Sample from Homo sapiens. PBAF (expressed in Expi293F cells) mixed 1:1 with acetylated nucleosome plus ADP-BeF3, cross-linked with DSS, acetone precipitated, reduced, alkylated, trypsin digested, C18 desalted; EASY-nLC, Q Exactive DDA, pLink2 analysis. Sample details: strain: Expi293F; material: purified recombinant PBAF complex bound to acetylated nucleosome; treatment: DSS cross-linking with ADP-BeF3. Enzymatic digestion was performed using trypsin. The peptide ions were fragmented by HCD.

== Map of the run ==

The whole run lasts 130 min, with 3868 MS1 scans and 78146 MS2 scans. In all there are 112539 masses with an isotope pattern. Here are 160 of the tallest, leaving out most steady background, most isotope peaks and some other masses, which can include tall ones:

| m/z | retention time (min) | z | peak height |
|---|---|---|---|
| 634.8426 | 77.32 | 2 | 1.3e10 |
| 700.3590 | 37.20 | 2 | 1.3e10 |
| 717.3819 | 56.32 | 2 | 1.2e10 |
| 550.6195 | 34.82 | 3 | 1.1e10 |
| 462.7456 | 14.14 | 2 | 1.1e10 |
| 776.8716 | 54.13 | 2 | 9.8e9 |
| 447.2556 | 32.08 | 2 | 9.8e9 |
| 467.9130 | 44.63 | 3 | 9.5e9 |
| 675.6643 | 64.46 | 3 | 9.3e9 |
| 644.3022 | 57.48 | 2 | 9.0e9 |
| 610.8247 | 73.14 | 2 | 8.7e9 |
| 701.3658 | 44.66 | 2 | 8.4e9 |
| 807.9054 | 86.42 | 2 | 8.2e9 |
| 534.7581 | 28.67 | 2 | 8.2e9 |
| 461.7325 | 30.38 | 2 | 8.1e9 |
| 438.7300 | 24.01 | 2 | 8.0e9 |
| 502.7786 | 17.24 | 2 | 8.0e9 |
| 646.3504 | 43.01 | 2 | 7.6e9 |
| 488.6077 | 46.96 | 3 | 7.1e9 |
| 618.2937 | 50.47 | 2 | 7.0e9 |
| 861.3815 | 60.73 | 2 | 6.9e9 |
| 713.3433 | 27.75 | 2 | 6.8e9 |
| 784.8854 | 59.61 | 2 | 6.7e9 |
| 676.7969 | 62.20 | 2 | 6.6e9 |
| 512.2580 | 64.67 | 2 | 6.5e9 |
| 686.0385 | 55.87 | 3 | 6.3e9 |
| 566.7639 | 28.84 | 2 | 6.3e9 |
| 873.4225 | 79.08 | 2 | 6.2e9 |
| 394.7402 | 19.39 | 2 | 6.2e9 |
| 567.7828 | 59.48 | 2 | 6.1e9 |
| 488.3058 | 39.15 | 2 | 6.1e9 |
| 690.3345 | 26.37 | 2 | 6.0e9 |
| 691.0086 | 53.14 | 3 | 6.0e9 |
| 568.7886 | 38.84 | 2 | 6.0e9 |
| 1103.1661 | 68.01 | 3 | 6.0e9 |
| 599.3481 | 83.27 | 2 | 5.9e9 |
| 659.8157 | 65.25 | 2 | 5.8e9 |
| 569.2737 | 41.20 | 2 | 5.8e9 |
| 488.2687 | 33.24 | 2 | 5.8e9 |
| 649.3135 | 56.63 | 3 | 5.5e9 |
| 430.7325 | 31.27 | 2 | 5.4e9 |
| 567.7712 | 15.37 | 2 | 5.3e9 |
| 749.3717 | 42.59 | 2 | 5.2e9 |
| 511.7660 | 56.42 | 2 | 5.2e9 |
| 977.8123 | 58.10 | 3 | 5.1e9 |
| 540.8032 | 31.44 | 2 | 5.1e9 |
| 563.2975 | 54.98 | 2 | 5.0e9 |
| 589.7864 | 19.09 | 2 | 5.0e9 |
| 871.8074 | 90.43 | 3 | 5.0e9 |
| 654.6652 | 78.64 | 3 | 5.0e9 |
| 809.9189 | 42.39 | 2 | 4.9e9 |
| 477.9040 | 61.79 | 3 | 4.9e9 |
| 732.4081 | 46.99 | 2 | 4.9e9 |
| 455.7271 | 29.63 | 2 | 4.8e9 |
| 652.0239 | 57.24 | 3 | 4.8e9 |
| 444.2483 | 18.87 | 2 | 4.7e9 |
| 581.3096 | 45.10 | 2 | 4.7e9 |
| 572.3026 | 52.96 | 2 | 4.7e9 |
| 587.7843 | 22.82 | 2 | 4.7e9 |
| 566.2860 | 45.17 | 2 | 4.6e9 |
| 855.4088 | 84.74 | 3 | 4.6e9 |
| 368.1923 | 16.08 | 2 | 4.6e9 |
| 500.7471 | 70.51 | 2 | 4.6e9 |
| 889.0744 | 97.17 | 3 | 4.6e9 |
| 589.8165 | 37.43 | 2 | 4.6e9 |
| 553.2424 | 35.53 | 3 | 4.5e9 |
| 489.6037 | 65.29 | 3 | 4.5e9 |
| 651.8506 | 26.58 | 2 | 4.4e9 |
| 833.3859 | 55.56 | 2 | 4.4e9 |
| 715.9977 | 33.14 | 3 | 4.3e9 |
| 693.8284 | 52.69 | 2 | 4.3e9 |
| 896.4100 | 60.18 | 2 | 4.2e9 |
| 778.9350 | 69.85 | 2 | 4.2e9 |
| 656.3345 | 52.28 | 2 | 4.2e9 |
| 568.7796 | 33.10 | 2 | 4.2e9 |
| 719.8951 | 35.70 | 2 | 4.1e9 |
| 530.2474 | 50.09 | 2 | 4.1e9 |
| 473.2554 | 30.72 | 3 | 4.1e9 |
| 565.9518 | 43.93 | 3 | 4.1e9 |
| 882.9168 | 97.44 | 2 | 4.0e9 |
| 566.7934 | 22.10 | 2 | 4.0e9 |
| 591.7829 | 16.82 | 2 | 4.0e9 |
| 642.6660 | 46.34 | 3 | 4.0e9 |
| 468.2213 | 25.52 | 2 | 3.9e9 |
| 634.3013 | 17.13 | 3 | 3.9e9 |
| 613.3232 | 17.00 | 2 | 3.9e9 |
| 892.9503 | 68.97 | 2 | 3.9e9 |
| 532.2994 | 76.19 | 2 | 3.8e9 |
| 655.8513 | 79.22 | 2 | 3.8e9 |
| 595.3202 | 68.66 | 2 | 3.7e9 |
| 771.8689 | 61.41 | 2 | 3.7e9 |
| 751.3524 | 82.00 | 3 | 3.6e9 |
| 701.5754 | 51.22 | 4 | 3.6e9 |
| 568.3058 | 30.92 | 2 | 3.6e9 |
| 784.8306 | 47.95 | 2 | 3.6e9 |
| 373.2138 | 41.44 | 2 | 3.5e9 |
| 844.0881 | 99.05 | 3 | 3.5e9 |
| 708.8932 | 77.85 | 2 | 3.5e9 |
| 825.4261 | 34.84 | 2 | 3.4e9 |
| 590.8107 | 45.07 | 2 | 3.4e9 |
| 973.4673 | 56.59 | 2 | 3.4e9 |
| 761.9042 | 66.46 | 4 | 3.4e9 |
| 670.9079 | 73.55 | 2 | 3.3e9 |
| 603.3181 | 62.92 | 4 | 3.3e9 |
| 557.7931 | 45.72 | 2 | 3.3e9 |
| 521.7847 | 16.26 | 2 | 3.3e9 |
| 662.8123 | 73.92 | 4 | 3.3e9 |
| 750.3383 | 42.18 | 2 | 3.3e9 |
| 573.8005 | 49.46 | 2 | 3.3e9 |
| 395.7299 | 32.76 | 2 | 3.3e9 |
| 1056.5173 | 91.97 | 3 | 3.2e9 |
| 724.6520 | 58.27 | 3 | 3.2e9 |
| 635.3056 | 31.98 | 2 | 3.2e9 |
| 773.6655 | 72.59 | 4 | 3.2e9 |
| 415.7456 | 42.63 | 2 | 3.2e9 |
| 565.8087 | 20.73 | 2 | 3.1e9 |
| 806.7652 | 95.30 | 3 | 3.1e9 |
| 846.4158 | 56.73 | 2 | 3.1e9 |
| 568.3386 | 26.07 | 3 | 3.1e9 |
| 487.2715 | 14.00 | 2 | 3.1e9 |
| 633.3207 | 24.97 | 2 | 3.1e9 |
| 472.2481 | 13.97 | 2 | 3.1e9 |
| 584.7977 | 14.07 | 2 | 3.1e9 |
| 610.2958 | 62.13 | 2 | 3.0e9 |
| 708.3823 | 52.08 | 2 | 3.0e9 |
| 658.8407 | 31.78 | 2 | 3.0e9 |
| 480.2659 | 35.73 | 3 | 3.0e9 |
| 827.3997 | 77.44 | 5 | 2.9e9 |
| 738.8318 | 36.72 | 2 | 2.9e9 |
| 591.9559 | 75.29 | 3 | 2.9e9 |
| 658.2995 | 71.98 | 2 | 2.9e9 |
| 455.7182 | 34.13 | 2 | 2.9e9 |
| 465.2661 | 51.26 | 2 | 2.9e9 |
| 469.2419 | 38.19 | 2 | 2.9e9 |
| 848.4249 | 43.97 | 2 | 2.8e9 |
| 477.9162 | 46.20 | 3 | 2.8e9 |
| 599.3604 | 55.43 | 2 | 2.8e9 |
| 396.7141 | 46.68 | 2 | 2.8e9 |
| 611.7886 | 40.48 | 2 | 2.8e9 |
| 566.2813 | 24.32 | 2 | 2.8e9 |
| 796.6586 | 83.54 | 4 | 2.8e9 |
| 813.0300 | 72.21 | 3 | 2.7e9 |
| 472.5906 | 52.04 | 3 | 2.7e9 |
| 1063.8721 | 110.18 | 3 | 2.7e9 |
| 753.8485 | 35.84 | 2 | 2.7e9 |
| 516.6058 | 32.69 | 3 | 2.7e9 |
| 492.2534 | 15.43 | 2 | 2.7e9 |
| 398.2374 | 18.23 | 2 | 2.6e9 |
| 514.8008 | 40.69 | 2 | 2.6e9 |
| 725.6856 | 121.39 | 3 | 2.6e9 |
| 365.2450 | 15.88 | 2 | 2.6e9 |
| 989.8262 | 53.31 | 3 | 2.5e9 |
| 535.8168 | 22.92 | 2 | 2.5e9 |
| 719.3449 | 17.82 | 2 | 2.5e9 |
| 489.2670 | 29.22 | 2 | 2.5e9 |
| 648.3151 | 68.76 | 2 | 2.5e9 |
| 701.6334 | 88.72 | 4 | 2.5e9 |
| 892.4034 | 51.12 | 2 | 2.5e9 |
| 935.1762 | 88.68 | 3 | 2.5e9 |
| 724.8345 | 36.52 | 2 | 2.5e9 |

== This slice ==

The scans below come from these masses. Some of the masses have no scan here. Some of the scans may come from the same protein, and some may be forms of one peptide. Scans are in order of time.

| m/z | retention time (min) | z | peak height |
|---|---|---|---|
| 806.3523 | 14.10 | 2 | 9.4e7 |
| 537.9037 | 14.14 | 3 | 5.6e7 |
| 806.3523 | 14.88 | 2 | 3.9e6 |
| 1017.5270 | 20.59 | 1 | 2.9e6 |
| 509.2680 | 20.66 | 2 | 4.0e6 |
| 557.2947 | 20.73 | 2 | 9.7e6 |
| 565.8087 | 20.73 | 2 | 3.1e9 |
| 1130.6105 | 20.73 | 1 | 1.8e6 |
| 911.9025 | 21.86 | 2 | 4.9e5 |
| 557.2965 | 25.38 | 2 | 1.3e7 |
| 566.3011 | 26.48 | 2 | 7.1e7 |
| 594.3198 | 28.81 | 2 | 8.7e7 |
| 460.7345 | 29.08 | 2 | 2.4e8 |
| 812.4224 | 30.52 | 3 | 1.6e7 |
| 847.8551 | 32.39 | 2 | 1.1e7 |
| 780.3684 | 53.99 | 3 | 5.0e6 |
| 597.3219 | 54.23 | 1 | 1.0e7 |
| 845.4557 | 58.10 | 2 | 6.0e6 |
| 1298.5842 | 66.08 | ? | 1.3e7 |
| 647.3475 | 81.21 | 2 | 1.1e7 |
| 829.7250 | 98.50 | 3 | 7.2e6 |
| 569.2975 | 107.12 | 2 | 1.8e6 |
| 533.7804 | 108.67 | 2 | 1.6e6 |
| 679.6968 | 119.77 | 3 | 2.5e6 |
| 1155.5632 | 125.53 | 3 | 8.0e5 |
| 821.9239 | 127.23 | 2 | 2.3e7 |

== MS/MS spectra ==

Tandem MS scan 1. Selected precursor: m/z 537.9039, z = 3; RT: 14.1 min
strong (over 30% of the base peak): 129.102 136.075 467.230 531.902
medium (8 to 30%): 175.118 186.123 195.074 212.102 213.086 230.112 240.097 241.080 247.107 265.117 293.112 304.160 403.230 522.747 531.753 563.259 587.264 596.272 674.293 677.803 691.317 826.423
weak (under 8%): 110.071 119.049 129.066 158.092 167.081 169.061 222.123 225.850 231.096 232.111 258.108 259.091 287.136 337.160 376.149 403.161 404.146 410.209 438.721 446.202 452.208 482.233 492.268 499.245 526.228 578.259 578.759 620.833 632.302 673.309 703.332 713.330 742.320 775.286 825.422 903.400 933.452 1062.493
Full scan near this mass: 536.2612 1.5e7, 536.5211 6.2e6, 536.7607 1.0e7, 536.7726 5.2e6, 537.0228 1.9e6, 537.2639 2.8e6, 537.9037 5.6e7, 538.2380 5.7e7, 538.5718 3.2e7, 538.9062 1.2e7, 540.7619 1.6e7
Marked peaks: 136.08 = imm Y; 531.90 = precursor-18^3; 467.23 = y8^2; 175.12 = y1; 563.26 = y4; 531.75 = y9^2; 691.32 = y5; 677.80 = y11^2; 596.27 = y10^2; 522.75 = y9-18^2; 293.11 = internal EY; 265.12 = internal EY-28; 240.10 = b2-18; 186.12 = internal GK; 587.26 = y10-18^2; 241.08 = b2-17; 230.11 = a2; 674.29 = y5-17; 304.16 = y2; 403.23 = y3; 438.72 = y7^2; 933.45 = y8; 404.15 = b3-17; 452.21 = y11^3; 258.11 = b2; 337.16 = y5-18^2; 158.09 = y1-17; 775.29 = b7-18; 287.14 = y2-17; 259.09 = internal EE; 410.21 = y6^2; 403.16 = b3-18; 742.32 = y12^2; 1062.49 = y9; 673.31 = y5-18; 231.10 = internal EE-28
Proposed sequence: QEYEEGGKQC(cam)VER
Estimated probability: 0.99
Source protein: Actin-like protein 6A (ACTL6A, O96019) (or a close relative)

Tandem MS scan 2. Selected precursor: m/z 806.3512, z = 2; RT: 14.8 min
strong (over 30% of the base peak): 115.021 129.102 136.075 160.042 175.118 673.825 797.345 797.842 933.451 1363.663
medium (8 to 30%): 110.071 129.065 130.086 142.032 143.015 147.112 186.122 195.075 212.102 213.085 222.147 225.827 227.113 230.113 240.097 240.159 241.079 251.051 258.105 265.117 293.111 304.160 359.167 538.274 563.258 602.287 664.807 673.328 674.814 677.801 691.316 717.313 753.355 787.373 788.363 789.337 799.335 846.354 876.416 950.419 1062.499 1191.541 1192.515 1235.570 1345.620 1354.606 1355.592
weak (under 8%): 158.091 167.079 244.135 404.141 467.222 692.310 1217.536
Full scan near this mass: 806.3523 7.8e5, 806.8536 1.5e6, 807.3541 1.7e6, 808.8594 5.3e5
Same neutral mass as scan 1, in a different charge state. Recurring here: scan 1's b2, y1, y2, y4, y5, y8, y9 and y11^2.
Marked peaks: 797.84 = precursor-17^2; 136.08 = imm Y; 175.12 = y1; 797.35 = precursor-18^2; 933.45 = y8; 1062.50 = y9; 240.10 = b2-18; 230.11 = a2; 258.11 = b2; 1354.61 = y11; 1191.54 = y10; 691.32 = y5; 563.26 = y4; 241.08 = b2-17; 677.80 = y11^2; 304.16 = y2; 404.14 = b3-17; 158.09 = y1-17
Proposed sequence: QEYEEGGKQC(cam)VER
Estimated probability: 0.99
Source protein: Actin-like protein 6A (ACTL6A, O96019) (or a close relative)

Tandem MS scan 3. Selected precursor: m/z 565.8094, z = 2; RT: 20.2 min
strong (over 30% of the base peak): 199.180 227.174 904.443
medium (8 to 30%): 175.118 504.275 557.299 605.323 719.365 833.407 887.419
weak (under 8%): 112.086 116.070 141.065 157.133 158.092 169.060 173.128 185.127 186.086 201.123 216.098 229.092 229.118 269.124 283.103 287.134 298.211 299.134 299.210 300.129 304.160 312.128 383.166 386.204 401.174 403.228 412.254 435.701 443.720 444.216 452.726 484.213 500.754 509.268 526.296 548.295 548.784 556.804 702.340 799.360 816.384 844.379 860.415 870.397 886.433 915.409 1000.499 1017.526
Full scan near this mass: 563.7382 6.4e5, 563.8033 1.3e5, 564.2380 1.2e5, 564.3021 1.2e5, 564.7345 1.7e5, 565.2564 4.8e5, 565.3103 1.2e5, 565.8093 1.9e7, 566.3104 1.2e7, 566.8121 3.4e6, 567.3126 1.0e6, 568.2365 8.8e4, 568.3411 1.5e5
Marked peaks: 904.44 = y8; 199.18 = a2; 227.17 = b2; 833.41 = y7; 175.12 = y1; 719.37 = y6; 605.32 = y5; 504.28 = y4; 887.42 = y8-17; 557.30 = precursor-17^2; 452.73 = y8^2; 298.21 = b3; 304.16 = y2; 403.23 = y3; 509.27 = y9^2; 186.09 = internal AN; 1017.53 = y9; 816.38 = y7-17; 556.80 = precursor-18^2; 158.09 = y1-17; 886.43 = y8-18; 287.13 = y2-17; 702.34 = y6-17; 229.09 = internal NN; 157.13 = internal IA-28; 185.13 = internal IA; 444.22 = y8-17^2; 216.10 = internal NT; 300.13 = internal ANN; 412.25 = b4; 112.09 = imm R-17; 173.13 = internal TV-28; 526.30 = b5; 443.72 = y8-18^2; 1000.50 = y9-17; 201.12 = internal TV; 386.20 = y3-17; 401.17 = internal ANNT; 500.75 = y9-17^2; 229.12 = internal VE
Proposed sequence: LIANNTTVER
Estimated probability: 0.99
Source protein: Actin-like protein 6A (ACTL6A, O96019)

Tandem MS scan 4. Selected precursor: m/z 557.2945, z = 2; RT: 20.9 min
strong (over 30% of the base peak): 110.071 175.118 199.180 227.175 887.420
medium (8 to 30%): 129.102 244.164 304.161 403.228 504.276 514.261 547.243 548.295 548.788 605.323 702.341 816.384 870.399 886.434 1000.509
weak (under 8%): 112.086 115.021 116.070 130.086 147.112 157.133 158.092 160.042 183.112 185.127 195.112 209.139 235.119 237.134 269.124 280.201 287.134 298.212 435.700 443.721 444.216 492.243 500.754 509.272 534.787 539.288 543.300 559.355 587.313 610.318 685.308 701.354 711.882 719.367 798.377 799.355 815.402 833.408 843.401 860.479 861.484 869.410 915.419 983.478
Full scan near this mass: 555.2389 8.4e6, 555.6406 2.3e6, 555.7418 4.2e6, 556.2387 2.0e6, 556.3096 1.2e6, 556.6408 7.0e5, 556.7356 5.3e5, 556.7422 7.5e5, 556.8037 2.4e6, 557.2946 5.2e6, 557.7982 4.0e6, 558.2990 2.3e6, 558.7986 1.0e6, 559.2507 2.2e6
Against scan 3, this peptide measures about 17.03 Da lighter. Recurring here: scan 3's b2, b3, y1, y2, y3, y4, y5 and y6. Shifted by that mass, divided by the ion's charge: that scan's b5 to 509.27, y7 to 816.38, y8 to 887.42, y8^2 to 444.22, y9 to 1000.51.
Marked peaks: 887.42 = y8; 199.18 = a2; 227.18 = b2; 175.12 = y1; 548.79 = precursor-17^2; 504.28 = y4; 816.38 = y7; 548.30 = precursor-18^2; 304.16 = y2; 605.32 = y5; 702.34 = y6-17; 1000.51 = y9; 403.23 = y3; 870.40 = y8-17; 869.41 = y8-18; 500.75 = y9^2; 701.35 = y6-18; 158.09 = y1-17; 298.21 = b3; 799.36 = y7-17; 444.22 = y8^2; 435.70 = y8-17^2; 287.13 = y2-17; 157.13 = internal IA-28; 112.09 = imm R-17; 983.48 = y9-17; 587.31 = y5-18; 185.13 = internal IA; 719.37 = y6; 492.24 = b5-17; 280.20 = b3-18; 798.38 = y7-18; 509.27 = b5; 610.32 = b6
Proposed sequence: LIAN(-nh3)NTTVER
Estimated probability: 0.60
Close rivals: LIANN(-nh3)TTVER (prob. 0.15)
Source protein: Actin-like protein 6A (ACTL6A, O96019), if the peptide is right

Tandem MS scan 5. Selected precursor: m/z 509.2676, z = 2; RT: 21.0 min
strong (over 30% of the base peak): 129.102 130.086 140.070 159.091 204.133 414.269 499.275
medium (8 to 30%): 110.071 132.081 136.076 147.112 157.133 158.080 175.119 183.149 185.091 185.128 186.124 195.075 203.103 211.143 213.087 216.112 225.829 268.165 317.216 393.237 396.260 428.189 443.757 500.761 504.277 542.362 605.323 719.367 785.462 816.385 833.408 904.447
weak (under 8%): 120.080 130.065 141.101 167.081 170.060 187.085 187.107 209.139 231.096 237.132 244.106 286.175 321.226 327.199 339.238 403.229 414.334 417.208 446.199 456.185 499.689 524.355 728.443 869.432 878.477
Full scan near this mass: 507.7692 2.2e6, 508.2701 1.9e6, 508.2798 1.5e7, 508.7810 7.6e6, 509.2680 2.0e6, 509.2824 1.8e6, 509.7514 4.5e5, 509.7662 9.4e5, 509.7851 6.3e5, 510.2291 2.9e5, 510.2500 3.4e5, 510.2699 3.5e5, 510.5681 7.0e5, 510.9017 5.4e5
Against scan 3, this peptide measures about 113.08 Da lighter. Shared peaks include that scan's y1, y3, y4, y5, y6, y7 and y8. Moved by the same mass: that scan's b3 to 185.13 (b2 here).
Marked peaks: 833.41 = y7; 157.13 = a2; 185.13 = b2; 904.45 = y8; 500.76 = precursor-17^2; 175.12 = y1; 719.37 = y6; 605.32 = y5; 504.28 = y4; 816.39 = y7-17; 403.23 = y3; 417.21 = y7^2
Proposed sequence: IANNTTVER
Estimated probability: 0.99
Source protein: Actin-like protein 6A (ACTL6A, O96019)

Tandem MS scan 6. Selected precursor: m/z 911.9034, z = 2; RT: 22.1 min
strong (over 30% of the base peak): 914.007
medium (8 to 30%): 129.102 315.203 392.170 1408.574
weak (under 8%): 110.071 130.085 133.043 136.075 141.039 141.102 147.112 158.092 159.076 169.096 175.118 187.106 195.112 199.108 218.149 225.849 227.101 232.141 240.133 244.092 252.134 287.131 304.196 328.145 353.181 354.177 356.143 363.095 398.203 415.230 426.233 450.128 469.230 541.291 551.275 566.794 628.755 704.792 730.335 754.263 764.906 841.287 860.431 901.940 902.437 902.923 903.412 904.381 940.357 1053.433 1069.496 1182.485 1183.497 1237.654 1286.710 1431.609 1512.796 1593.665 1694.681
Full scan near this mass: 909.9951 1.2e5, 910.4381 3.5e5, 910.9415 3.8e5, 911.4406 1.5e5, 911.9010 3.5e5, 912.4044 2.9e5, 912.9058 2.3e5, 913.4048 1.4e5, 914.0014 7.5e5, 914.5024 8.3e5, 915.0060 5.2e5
Marked peaks: 1408.57 = y12; 392.17 = y3; 841.29 = y7; 175.12 = y1; 940.36 = y8; 1053.43 = y9; 158.09 = y1-17; 1183.50 = y10 isotope; 1182.49 = y10; 398.20 = b4-17; 1593.67 = y14; 415.23 = b4; 1694.68 = y15; 754.26 = y6; 704.79 = y12^2; 133.04 = imm C(cam); 232.14 = y2
Proposed sequence: KTGQPEELVSC(cam)SDC(cam)GR
Estimated probability: 0.99
Source protein: Zinc finger protein ubi-d4 (DPF2, Q92785)

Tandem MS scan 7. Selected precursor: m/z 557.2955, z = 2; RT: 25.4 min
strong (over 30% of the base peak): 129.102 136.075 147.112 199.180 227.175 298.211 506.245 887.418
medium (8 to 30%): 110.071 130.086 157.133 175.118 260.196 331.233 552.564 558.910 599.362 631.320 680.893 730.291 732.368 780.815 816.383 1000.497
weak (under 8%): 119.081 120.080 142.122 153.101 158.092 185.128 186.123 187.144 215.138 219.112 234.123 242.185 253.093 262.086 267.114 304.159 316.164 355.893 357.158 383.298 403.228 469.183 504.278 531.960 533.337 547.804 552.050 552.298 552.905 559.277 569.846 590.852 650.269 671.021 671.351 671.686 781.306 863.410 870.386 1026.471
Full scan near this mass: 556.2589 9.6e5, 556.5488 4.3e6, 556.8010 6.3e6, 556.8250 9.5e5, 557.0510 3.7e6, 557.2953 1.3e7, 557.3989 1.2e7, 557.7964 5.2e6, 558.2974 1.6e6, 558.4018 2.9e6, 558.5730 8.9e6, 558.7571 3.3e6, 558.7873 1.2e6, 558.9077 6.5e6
Marked peaks: 887.42 = y8; 199.18 = a2; 227.18 = b2; 298.21 = b3; 175.12 = y1; 816.38 = y7; 157.13 = internal IA-28; 1000.50 = y9; 185.13 = internal IA; 158.09 = y1-17; 403.23 = y3; 504.28 = y4; 870.39 = y8-17; 304.16 = y2
Proposed sequence: LIANN(-nh3)TTVER
Estimated probability: 0.35
Close rivals: LIAN(-nh3)NTTVER (prob. 0.35)
Source protein: Actin-like protein 6A (ACTL6A, O96019), if the peptide is right

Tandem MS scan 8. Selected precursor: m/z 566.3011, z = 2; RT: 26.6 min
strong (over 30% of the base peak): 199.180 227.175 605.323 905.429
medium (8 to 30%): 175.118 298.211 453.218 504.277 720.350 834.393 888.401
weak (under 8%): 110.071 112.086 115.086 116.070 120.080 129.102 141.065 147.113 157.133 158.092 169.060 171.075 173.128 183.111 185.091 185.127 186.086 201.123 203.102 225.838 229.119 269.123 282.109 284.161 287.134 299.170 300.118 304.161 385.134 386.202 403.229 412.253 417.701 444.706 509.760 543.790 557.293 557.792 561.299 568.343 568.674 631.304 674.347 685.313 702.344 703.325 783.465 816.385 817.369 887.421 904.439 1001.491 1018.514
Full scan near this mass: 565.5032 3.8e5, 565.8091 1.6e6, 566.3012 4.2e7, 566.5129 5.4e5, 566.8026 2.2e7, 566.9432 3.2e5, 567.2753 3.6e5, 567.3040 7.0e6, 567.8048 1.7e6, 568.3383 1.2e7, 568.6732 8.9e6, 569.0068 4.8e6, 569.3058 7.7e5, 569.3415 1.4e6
Against scan 3, the neutral mass is about 0.98 Da heavier. Recurring here: scan 3's b2, b3, b4, y1, y2, y3, y4 and y5. Shifted by that mass, divided by the ion's charge: scan 3's y6 to 720.35, y7 to 834.39, y8 to 905.43, y8^2 to 453.22, y9 to 1018.51.
Marked peaks: 199.18 = a2; 905.43 = y8; 227.18 = b2; 605.32 = y5; 834.39 = y7; 720.35 = y6; 175.12 = y1; 504.28 = y4; 298.21 = b3; 888.40 = y8-17; 453.22 = y8^2; 304.16 = y2; 557.79 = precursor-17^2; 287.13 = y2-17; 509.76 = y9^2; 158.09 = y1-17; 186.09 = internal AN; 185.13 = internal IA; 817.37 = y7-17; 1018.51 = y9; 887.42 = y8-18; 403.23 = y3; 557.29 = precursor-18^2; 201.12 = internal TV; 417.70 = y7^2; 157.13 = internal IA-28; 702.34 = y6-18; 703.33 = y6-17; 412.25 = b4; 386.20 = y3-17; 173.13 = internal TV-28; 444.71 = y8-17^2; 203.10 = internal TT; 816.39 = y7-18; 229.12 = internal VE; 112.09 = imm R-17; 185.09 = internal TT-18; 1001.49 = y9-17; 299.17 = internal IAN; 183.11 = internal TV-18
Proposed sequence: LIANN(deam)TTVER
Estimated probability: 0.99
Source protein: Actin-like protein 6A (ACTL6A, O96019)

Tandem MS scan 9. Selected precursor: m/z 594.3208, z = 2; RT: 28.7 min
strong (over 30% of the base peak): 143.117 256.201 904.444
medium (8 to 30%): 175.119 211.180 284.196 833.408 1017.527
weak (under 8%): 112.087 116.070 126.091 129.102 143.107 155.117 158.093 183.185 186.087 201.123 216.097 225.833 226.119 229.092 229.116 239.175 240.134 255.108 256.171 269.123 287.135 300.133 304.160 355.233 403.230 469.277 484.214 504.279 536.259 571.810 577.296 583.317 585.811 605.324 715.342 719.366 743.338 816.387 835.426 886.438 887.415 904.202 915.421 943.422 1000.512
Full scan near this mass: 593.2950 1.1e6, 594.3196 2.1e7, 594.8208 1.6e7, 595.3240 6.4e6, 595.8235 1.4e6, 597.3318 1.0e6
Compared with scan 3, this peptide measures about 57.02 Da heavier. Recurring here: scan 3's y2, y3, y4, y5, y6, y7, y8 and y9. Moved by the same mass: scan 3's b2 to 284.20, b3 to 355.23, b4 to 469.28, b5 to 583.32.
Marked peaks: 143.12 = a1; 904.44 = y8; 256.20 = a2; 284.20 = b2; 833.41 = y7; 175.12 = y1; 1017.53 = y9; 887.42 = y8-17; 719.37 = y6; 355.23 = b3; 585.81 = precursor-17^2; 605.32 = y5; 304.16 = y2; 504.28 = y4; 186.09 = internal AN; 816.39 = y7-17; 403.23 = y3; 287.14 = y2-17; 229.09 = internal NN; 469.28 = b4; 216.10 = internal NT; 158.09 = y1-17; 886.44 = y8-18; 112.09 = imm R-17; 201.12 = internal TV; 583.32 = b5; 229.12 = internal VE
Proposed sequence: (cam)-LIANNTTVER
Estimated probability: 0.85
Source protein: Actin-like protein 6A (ACTL6A, O96019)

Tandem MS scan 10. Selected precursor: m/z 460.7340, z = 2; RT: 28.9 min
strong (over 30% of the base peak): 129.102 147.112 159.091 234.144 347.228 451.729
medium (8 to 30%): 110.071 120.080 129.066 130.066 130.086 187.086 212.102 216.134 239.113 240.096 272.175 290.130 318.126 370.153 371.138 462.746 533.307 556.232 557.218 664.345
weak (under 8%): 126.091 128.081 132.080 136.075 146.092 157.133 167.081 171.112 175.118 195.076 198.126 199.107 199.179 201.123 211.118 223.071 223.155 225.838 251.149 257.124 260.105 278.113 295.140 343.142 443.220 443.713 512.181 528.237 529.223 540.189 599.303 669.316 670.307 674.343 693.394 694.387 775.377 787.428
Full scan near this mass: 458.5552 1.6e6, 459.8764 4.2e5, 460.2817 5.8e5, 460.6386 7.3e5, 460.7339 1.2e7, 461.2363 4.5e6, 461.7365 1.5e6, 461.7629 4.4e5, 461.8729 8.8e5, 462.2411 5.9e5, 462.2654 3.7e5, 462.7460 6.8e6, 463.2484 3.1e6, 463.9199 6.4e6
Marked peaks: 451.73 = precursor-18^2; 234.14 = y2; 159.09 = imm W; 129.10 = y1-18; 147.11 = y1; 347.23 = y3; 240.10 = b2-17; 533.31 = y4; 130.09 = y1-17; 239.11 = b2-18; 664.35 = y5; 557.22 = b4-17; 290.13 = internal MW-28; 318.13 = internal MW; 371.14 = b3-17; 370.15 = b3-18; 556.23 = b4-18; 216.13 = y2-18; 257.12 = b2; 669.32 = b5-18; 775.38 = y6-17; 201.12 = internal IS; 260.11 = internal QM
Proposed sequence: QQMWISK
Estimated probability: 0.99
Source protein: Actin-like protein 6A (ACTL6A, O96019) (or a close relative)

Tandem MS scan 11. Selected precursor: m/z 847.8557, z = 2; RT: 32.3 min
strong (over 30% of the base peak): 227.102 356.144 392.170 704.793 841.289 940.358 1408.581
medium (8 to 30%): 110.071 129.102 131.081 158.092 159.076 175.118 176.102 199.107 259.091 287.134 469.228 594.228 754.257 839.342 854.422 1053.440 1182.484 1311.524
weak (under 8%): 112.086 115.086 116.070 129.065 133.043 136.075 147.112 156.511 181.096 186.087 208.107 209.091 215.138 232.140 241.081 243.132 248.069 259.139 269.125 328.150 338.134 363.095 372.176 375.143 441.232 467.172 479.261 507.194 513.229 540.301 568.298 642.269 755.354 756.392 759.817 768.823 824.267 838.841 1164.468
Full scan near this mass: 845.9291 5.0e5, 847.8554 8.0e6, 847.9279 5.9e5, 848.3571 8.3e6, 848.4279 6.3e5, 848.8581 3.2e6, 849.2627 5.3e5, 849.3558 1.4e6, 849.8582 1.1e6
Compared with scan 6, this peptide measures about 128.10 Da lighter. The peaks in common include scan 6's y3, y6, y7, y8, y9, y10, y12 and y12^2. Moved by the same mass: scan 6's b4 to 287.13 (b3 here).
Marked peaks: 841.29 = y7; 1408.58 = y12; 704.79 = y12^2; 940.36 = y8; 356.14 = internal PEE; 227.10 = internal PE; 392.17 = y3; 287.13 = b3; 1053.44 = y9; 199.11 = internal PE-28; 159.08 = b2; 469.23 = internal PEEL; 1182.48 = y10; 854.42 = b8; 754.26 = y6; 175.12 = y1; 594.23 = y5; 131.08 = a2; 1311.52 = y11; 158.09 = y1-17; 259.09 = internal EE; 839.34 = precursor-17^2; 642.27 = b6; 755.35 = b7; 186.09 = internal GQ; 133.04 = imm C(cam); 759.82 = y13-18^2; 232.14 = y2; 568.30 = internal PEELV; 375.14 = y3-17; 768.82 = y13^2; 248.07 = internal SC(cam); 338.13 = internal PEE-18; 507.19 = y4; 209.09 = internal PE-18; 241.08 = internal EE-18; 259.14 = a3; 215.14 = internal EL-28; 513.23 = b5; 243.13 = internal EL; 112.09 = imm R-17; 372.18 = internal EEL; 363.10 = internal C(cam)SD; 824.27 = y7-17; 1164.47 = y10-18; 269.13 = b3-18
Proposed sequence: TGQPEELVSC(cam)SDC(cam)GR
Estimated probability: 0.99
Source protein: Zinc finger protein ubi-d4 (DPF2, Q92785)

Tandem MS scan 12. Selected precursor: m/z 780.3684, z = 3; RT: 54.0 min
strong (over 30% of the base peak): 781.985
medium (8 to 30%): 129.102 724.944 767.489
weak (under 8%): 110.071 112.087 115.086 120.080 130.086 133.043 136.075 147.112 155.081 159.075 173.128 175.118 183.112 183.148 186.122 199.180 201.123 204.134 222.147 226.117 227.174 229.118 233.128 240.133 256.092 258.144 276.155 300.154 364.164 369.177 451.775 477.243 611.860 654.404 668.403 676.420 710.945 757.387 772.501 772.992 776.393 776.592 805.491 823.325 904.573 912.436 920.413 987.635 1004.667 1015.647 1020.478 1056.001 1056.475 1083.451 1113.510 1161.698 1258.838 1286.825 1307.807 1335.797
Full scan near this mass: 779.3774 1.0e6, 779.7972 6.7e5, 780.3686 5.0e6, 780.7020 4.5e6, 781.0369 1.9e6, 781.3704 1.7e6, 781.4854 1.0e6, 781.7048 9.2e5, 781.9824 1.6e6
Marked peaks: 129.10 = y1-18; 147.11 = y1; 229.12 = b2; 130.09 = y1-17; 201.12 = a2; 364.16 = y3; 369.18 = b4-18; 136.08 = imm Y; 204.13 = y2; 1083.45 = y9; 920.41 = y15^2; 112.09 = imm R-17; 1113.51 = y19^2; 133.04 = imm C(cam); 1020.48 = y17^2; 300.15 = b3; 1056.00 = y18^2; 477.24 = y4; 186.12 = y2-18
Proposed sequence: LDASILEDRDKPYAC(cam)DIC(cam)GK
Estimated probability: 0.90
Source protein: Zinc finger protein ubi-d4 (DPF2, Q92785)

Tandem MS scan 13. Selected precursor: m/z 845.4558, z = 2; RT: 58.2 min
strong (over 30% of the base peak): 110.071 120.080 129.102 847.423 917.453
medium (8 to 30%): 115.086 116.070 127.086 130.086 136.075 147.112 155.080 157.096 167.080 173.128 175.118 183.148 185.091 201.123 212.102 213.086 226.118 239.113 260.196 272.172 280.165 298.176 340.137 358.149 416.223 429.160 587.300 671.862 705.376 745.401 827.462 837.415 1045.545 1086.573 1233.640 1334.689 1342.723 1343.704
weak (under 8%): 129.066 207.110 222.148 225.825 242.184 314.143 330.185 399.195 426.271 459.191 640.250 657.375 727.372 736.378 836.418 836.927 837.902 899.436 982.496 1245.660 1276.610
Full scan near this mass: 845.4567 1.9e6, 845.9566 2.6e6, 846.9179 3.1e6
Marked peaks: 120.08 = imm F; 129.10 = y1-18; 917.45 = y8; 671.86 = y12^2; 147.11 = y1; 130.09 = y1-17; 1045.55 = y9; 280.17 = internal PSI-18; 1342.72 = y12; 1086.57 = b10; 173.13 = a2; 429.16 = internal PDTD; 201.12 = b2; 298.18 = internal PSI; 260.20 = y2; 587.30 = y5-17; 705.38 = y6; 745.40 = y13^2; 330.19 = b3-18; 242.18 = y2-18; 426.27 = internal PSIK; 899.44 = y8-18; 1245.66 = y11
Proposed sequence: LSFPSIKPDTDQTLK
Estimated probability: 0.99
Source protein: Zinc finger protein ubi-d4 (DPF2, Q92785)
Likely co-fragmented peptide: GYHTFC(cam)VGLGAIPSGR/2 at m/z 846.41, with 175.12 = y1; 358.15 = b3; 416.22 = y4; 1233.64 = y12; 1276.61 = b12; 1334.69 = y13

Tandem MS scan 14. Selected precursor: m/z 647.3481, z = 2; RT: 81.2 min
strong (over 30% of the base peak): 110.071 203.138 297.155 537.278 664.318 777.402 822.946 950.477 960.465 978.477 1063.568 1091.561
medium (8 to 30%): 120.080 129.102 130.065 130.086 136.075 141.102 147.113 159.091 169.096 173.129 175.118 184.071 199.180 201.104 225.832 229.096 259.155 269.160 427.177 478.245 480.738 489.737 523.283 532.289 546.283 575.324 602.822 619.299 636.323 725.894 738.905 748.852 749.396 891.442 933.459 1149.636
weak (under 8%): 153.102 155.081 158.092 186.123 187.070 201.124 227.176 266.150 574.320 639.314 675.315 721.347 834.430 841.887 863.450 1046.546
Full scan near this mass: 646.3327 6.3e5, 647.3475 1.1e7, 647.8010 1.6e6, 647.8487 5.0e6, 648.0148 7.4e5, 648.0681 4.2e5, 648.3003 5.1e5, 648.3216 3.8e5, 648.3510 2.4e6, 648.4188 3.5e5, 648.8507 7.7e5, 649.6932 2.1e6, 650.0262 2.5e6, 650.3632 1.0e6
Marked peaks: 1091.56 = b10; 203.14 = y2; 978.48 = b9; 960.47 = b9-18; 537.28 = b10-18^2; 1063.57 = a10; 664.32 = b5; 777.40 = b6; 950.48 = a9; 480.74 = b9-18^2; 120.08 = imm F; 602.82 = b11^2; 546.28 = b10^2; 636.32 = a5; 891.44 = b8; 159.09 = imm W; 489.74 = b9^2; 173.13 = internal SI-28; 478.25 = b4; 199.18 = internal IL-28; 834.43 = b7; 227.18 = internal IL; 863.45 = a8; 201.12 = internal SI
Proposed sequence: RFSSWIGGSILA
Estimated probability: 0.99
Source protein: Actin-like protein 6A (ACTL6A, O96019)

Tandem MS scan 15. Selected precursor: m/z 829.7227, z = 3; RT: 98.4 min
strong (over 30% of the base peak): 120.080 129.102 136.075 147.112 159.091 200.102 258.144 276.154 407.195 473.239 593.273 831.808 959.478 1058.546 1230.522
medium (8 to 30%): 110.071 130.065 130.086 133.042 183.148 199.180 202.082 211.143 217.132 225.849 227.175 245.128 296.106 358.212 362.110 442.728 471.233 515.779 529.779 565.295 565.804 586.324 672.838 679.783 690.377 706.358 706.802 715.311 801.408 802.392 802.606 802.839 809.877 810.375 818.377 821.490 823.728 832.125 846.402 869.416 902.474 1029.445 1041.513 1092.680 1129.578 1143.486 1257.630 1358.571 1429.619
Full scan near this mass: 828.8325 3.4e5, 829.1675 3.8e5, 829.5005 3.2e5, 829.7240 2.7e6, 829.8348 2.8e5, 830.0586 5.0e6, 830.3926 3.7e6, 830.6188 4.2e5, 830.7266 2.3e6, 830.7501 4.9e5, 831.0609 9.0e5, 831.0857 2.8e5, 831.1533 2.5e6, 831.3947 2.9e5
Marked peaks: 593.27 = y4; 1058.55 = b10; 959.48 = b9; 407.20 = y3; 147.11 = y1; 159.09 = imm W; 1230.52 = y9; 136.08 = imm Y; 120.08 = imm F; 276.15 = y2; 129.10 = y1-18; 200.10 = internal AQ; 473.24 = internal PFLD; 258.14 = y2-18; 706.36 = y5; 1143.49 = y8; 130.09 = y1-17; 1129.58 = b11; 1029.45 = y7; 869.42 = y6; 245.13 = internal PF; 823.73 = precursor-18^3; 715.31 = y11^2; 211.14 = b2; 358.21 = b3; 586.32 = b5; 801.41 = b7; 217.13 = internal PF-28; 133.04 = imm C(cam); 1358.57 = y10; 706.80 = y11-17^2; 183.15 = a2; 679.78 = y10^2; 1429.62 = y11; 1257.63 = b12; 362.11 = internal SNC(cam); 1041.51 = b10-17; 130.07 = y2-17^2; 202.08 = internal SN
Proposed sequence: LPFLDSQTGVAQSNC(cam)YIWMEK
Estimated probability: 0.98
Source protein: Zinc finger protein ubi-d4 (DPF2, Q92785)

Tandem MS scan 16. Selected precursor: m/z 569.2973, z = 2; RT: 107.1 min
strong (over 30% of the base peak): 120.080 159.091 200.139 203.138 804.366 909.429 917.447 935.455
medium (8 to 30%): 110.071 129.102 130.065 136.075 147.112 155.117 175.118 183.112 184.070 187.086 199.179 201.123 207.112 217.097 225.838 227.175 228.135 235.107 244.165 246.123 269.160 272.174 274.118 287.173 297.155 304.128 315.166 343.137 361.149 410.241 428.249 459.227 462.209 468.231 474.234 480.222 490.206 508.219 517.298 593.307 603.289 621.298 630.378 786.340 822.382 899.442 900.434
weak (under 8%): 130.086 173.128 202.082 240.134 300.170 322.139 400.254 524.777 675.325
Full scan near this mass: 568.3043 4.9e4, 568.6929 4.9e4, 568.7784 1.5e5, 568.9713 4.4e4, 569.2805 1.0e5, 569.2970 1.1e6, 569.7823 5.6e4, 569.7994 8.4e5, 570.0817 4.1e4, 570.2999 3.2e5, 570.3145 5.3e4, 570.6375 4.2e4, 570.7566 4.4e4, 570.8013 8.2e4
Against scan 14, this peptide measures about 156.10 Da lighter. Recurring here: scan 14's y2. Shifted by that mass: scan 14's b4 to 322.14 (b3 here), b5 to 508.22 (b4 here), b6 to 621.30 (b5 here), b9 to 822.38 (b8 here), b10 to 935.46 (b9 here).
Marked peaks: 203.14 = y2; 120.08 = imm F; 159.09 = imm W; 917.45 = b9-18; 935.46 = b9; 804.37 = b8-18; 822.38 = b8; 517.30 = y6; 621.30 = b5; 207.11 = a2; 304.13 = b3-18; 315.17 = internal IGGS; 228.14 = internal IGG; 274.12 = internal SW; 593.31 = a5; 235.11 = b2; 490.21 = b4-18; 508.22 = b4; 603.29 = b5-18; 246.12 = internal SW-28; 480.22 = a4; 272.17 = internal WI-28; 361.15 = internal SSW; 217.10 = b2-18; 183.11 = internal SI-18; 343.14 = internal SSW-18; 201.12 = internal SI; 227.18 = internal IL; 474.23 = internal SSWI; 199.18 = internal IL-28; 184.07 = internal GGS-18; 630.38 = y7; 300.17 = internal WI; 173.13 = internal SI-28; 202.08 = internal GGS; 322.14 = b3
Proposed sequence: FSSWIGGSILA
Estimated probability: 0.99
Source protein: Actin-like protein 6A (ACTL6A, O96019)

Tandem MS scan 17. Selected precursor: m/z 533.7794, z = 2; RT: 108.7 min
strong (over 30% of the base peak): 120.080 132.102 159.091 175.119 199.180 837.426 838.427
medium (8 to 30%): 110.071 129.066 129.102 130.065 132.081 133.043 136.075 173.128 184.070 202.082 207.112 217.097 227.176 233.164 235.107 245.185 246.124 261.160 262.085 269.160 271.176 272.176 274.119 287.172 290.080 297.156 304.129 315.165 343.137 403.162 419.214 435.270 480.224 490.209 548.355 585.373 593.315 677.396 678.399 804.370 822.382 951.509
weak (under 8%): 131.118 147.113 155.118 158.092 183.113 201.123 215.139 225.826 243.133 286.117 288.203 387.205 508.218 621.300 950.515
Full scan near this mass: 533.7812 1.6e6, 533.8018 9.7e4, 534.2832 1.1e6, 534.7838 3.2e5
Compared with scan 16, this peptide measures about 71.04 Da lighter. The peaks in common include scan 16's b2, b4, b5 and b8. Moved by the same mass: scan 16's y2 to 132.10 (y1 here).
Marked peaks: 120.08 = imm F; 132.10 = y1; 159.09 = imm W; 227.18 = y2-18; 217.10 = b2-18; 304.13 = b3-18; 207.11 = a2; 235.11 = b2; 315.17 = internal IGGS; 184.07 = internal GGS-18; 480.22 = a4; 202.08 = internal GGS; 245.19 = y2; 490.21 = b4-18; 804.37 = b8-18; 822.38 = b8; 508.22 = b4; 621.30 = b5
Proposed sequence: FSSWIGGSIL
Estimated probability: 0.99
Source protein: Actin-like protein 6A (ACTL6A, O96019)

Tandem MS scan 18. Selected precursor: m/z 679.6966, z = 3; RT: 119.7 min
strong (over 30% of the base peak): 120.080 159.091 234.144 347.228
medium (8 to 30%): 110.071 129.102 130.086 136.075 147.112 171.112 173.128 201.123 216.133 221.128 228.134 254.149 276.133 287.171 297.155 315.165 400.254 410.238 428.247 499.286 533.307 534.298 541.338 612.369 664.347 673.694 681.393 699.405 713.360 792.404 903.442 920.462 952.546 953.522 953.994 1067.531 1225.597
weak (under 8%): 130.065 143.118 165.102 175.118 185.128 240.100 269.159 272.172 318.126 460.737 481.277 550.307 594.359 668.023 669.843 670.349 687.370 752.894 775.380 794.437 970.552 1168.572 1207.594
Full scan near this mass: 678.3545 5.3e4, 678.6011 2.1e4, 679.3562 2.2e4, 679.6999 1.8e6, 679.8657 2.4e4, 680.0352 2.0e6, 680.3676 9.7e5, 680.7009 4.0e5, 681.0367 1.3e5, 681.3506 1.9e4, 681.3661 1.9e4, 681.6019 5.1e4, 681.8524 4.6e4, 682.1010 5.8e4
Compared with scan 10, the neutral mass is about 1116.61 Da heavier. Shared peaks include scan 10's y1, y2, y3, y4 and y5.
Marked peaks: 120.08 = imm F; 234.14 = y2; 159.09 = imm W; 347.23 = y3; 920.46 = y7; 533.31 = y4; 673.69 = precursor-18^3; 792.40 = y6; 147.11 = y1; 681.39 = b8-18; 664.35 = y5; 129.10 = y1-18; 297.16 = b4-18; 1225.60 = y10; 171.11 = b2; 173.13 = internal SI-28; 428.25 = b5; 315.17 = b4; 201.12 = internal SI; 130.09 = y1-17; 400.25 = a5; 1067.53 = y8; 952.55 = b11-18; 276.13 = internal FQ; 612.37 = b7; 410.24 = b5-18; 903.44 = y7-17; 541.34 = b6; 953.99 = y18-17^2; 287.17 = a4; 699.41 = b8; 228.13 = b3; 713.36 = y12^2; 216.13 = y2-18; 318.13 = internal MW; 670.35 = y11^2 isotope; 143.12 = a2; 970.55 = b11; 669.84 = y11^2; 594.36 = b7-18; 775.38 = y6-17; 1207.59 = y10-18; 1168.57 = y9; 185.13 = internal LA; 460.74 = y7^2
Proposed sequence: IGGSILASLGTFQQMWISK
Estimated probability: 0.99
Source protein: Actin-like protein 6A (ACTL6A, O96019) (or a close relative)

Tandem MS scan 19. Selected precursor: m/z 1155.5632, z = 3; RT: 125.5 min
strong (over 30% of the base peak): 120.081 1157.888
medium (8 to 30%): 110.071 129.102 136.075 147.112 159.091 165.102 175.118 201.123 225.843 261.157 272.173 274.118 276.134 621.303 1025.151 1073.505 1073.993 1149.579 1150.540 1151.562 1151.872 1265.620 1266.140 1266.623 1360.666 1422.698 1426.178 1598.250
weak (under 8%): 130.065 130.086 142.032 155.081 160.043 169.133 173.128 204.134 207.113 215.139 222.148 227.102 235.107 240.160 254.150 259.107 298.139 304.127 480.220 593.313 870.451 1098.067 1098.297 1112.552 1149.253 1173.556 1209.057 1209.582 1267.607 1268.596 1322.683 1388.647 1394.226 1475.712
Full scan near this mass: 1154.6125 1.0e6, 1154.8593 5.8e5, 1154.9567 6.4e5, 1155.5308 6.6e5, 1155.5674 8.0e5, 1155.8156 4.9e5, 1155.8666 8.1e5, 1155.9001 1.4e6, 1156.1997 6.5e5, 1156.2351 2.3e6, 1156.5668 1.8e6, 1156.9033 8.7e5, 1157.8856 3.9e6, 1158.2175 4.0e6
Marked peaks: 120.08 = imm F; 159.09 = imm W; 129.10 = y1-18; 136.08 = imm Y; 1422.70 = y26^2; 1149.58 = precursor-18^3; 1265.62 = y22^2; 1073.51 = y18^2; 147.11 = y1; 621.30 = b5; 261.16 = y3; 130.09 = y1-17; 204.13 = y2; 1173.56 = y20^2; 304.13 = b3-18; 1209.06 = y21^2; 207.11 = a2; 235.11 = b2; 1267.61 = y11
Proposed sequence: FSSWIGGSILASLGTFQQMWISKQEYEEGGK
Estimated probability: 0.90
Source protein: Actin-like protein 6A (ACTL6A, O96019)

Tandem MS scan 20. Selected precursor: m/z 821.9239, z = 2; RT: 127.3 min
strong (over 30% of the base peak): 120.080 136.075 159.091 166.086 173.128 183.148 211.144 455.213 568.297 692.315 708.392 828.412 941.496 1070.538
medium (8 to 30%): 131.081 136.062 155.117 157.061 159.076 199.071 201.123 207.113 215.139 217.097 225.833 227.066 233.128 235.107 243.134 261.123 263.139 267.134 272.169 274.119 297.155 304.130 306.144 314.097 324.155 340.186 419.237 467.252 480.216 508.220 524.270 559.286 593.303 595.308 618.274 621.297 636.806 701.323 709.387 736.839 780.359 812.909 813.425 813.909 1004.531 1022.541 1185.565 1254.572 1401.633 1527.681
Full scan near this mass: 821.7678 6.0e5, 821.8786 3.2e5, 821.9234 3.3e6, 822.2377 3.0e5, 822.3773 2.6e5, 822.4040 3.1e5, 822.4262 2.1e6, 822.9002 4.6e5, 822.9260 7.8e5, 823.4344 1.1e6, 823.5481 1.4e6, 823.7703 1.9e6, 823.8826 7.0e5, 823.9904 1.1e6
Relative to scan 16, this peptide measures about 505.25 Da heavier. Recurring here: that scan's b2, b4 and b5. Shifted by that mass: scan 16's y2 to 708.39 (y7 here), y6 to 1022.54 (y11 here).
Marked peaks: 120.08 = imm F; 159.09 = imm W; 166.09 = y1; 708.39 = y7; 595.31 = y6; 267.13 = y2; 306.14 = y3-18; 621.30 = b5; 1004.53 = y11-18; 304.13 = b3-18; 593.30 = a5; 207.11 = a2; 235.11 = b2; 524.27 = y5; 1022.54 = y11; 217.10 = b2-18; 508.22 = b4; 324.16 = y3
Proposed sequence: FSSWIGGSILASLGTF
Estimated probability: 0.99
Source protein: Actin-like protein 6A (ACTL6A, O96019)

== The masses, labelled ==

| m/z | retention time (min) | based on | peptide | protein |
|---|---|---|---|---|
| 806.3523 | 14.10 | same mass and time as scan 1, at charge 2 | QEYEEGGKQC(cam)VER | ACTL6A (or a close relative) |
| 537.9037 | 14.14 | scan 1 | QEYEEGGKQC(cam)VER | ACTL6A (or a close relative) |
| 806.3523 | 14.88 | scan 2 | QEYEEGGKQC(cam)VER | ACTL6A (or a close relative) |
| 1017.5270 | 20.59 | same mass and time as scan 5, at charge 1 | IANNTTVER | ACTL6A |
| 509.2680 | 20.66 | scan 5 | IANNTTVER | ACTL6A |
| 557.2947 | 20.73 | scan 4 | LIAN(-nh3)NTTVER (uncertain) | ACTL6A, if the peptide is right |
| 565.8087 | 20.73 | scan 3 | LIANNTTVER | ACTL6A |
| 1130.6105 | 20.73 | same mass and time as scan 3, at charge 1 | LIANNTTVER | ACTL6A |
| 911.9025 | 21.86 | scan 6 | KTGQPEELVSC(cam)SDC(cam)GR | DPF2 |
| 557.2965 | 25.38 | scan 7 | LIANN(-nh3)TTVER (only a guess) | ACTL6A, if the peptide is right |
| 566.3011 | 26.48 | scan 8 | LIANN(deam)TTVER | ACTL6A |
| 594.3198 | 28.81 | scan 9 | (cam)-LIANNTTVER | ACTL6A |
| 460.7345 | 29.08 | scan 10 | QQMWISK | ACTL6A (or a close relative) |
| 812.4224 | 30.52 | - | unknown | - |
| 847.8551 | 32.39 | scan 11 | TGQPEELVSC(cam)SDC(cam)GR | DPF2 |
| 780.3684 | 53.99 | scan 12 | LDASILEDRDKPYAC(cam)DIC(cam)GK | DPF2 |
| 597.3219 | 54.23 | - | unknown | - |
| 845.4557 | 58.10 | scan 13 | LSFPSIKPDTDQTLK | DPF2 |
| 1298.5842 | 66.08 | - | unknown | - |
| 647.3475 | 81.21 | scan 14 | RFSSWIGGSILA | ACTL6A |
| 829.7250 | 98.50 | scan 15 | LPFLDSQTGVAQSNC(cam)YIWMEK | DPF2 |
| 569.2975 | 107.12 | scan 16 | FSSWIGGSILA | ACTL6A |
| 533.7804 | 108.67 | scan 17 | FSSWIGGSIL | ACTL6A |
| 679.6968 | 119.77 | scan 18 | IGGSILASLGTFQQMWISK | ACTL6A (or a close relative) |
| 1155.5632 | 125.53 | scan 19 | FSSWIGGSILASLGTFQQMWISKQEYEEGGK | ACTL6A |
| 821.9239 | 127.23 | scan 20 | FSSWIGGSILASLGTF | ACTL6A |

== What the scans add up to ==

- Scans 1, 2, 3, 5, 8, 9, 10, 14, 16, 17, 18, 19 and 20: 10 peptides of Actin-like protein 6A (ACTL6A, O96019). These scans cover residues 380-426 of its 429 residues. 3 of the peptides could also come from a close relative. Scans 4 and 7 may belong here too.
- Scans 6, 11, 12, 13 and 15: 5 peptides of Zinc finger protein ubi-d4 (DPF2, Q92785). These scans cover residues 39-59, 93-107, 197-216 and 285-300 of its 391 residues.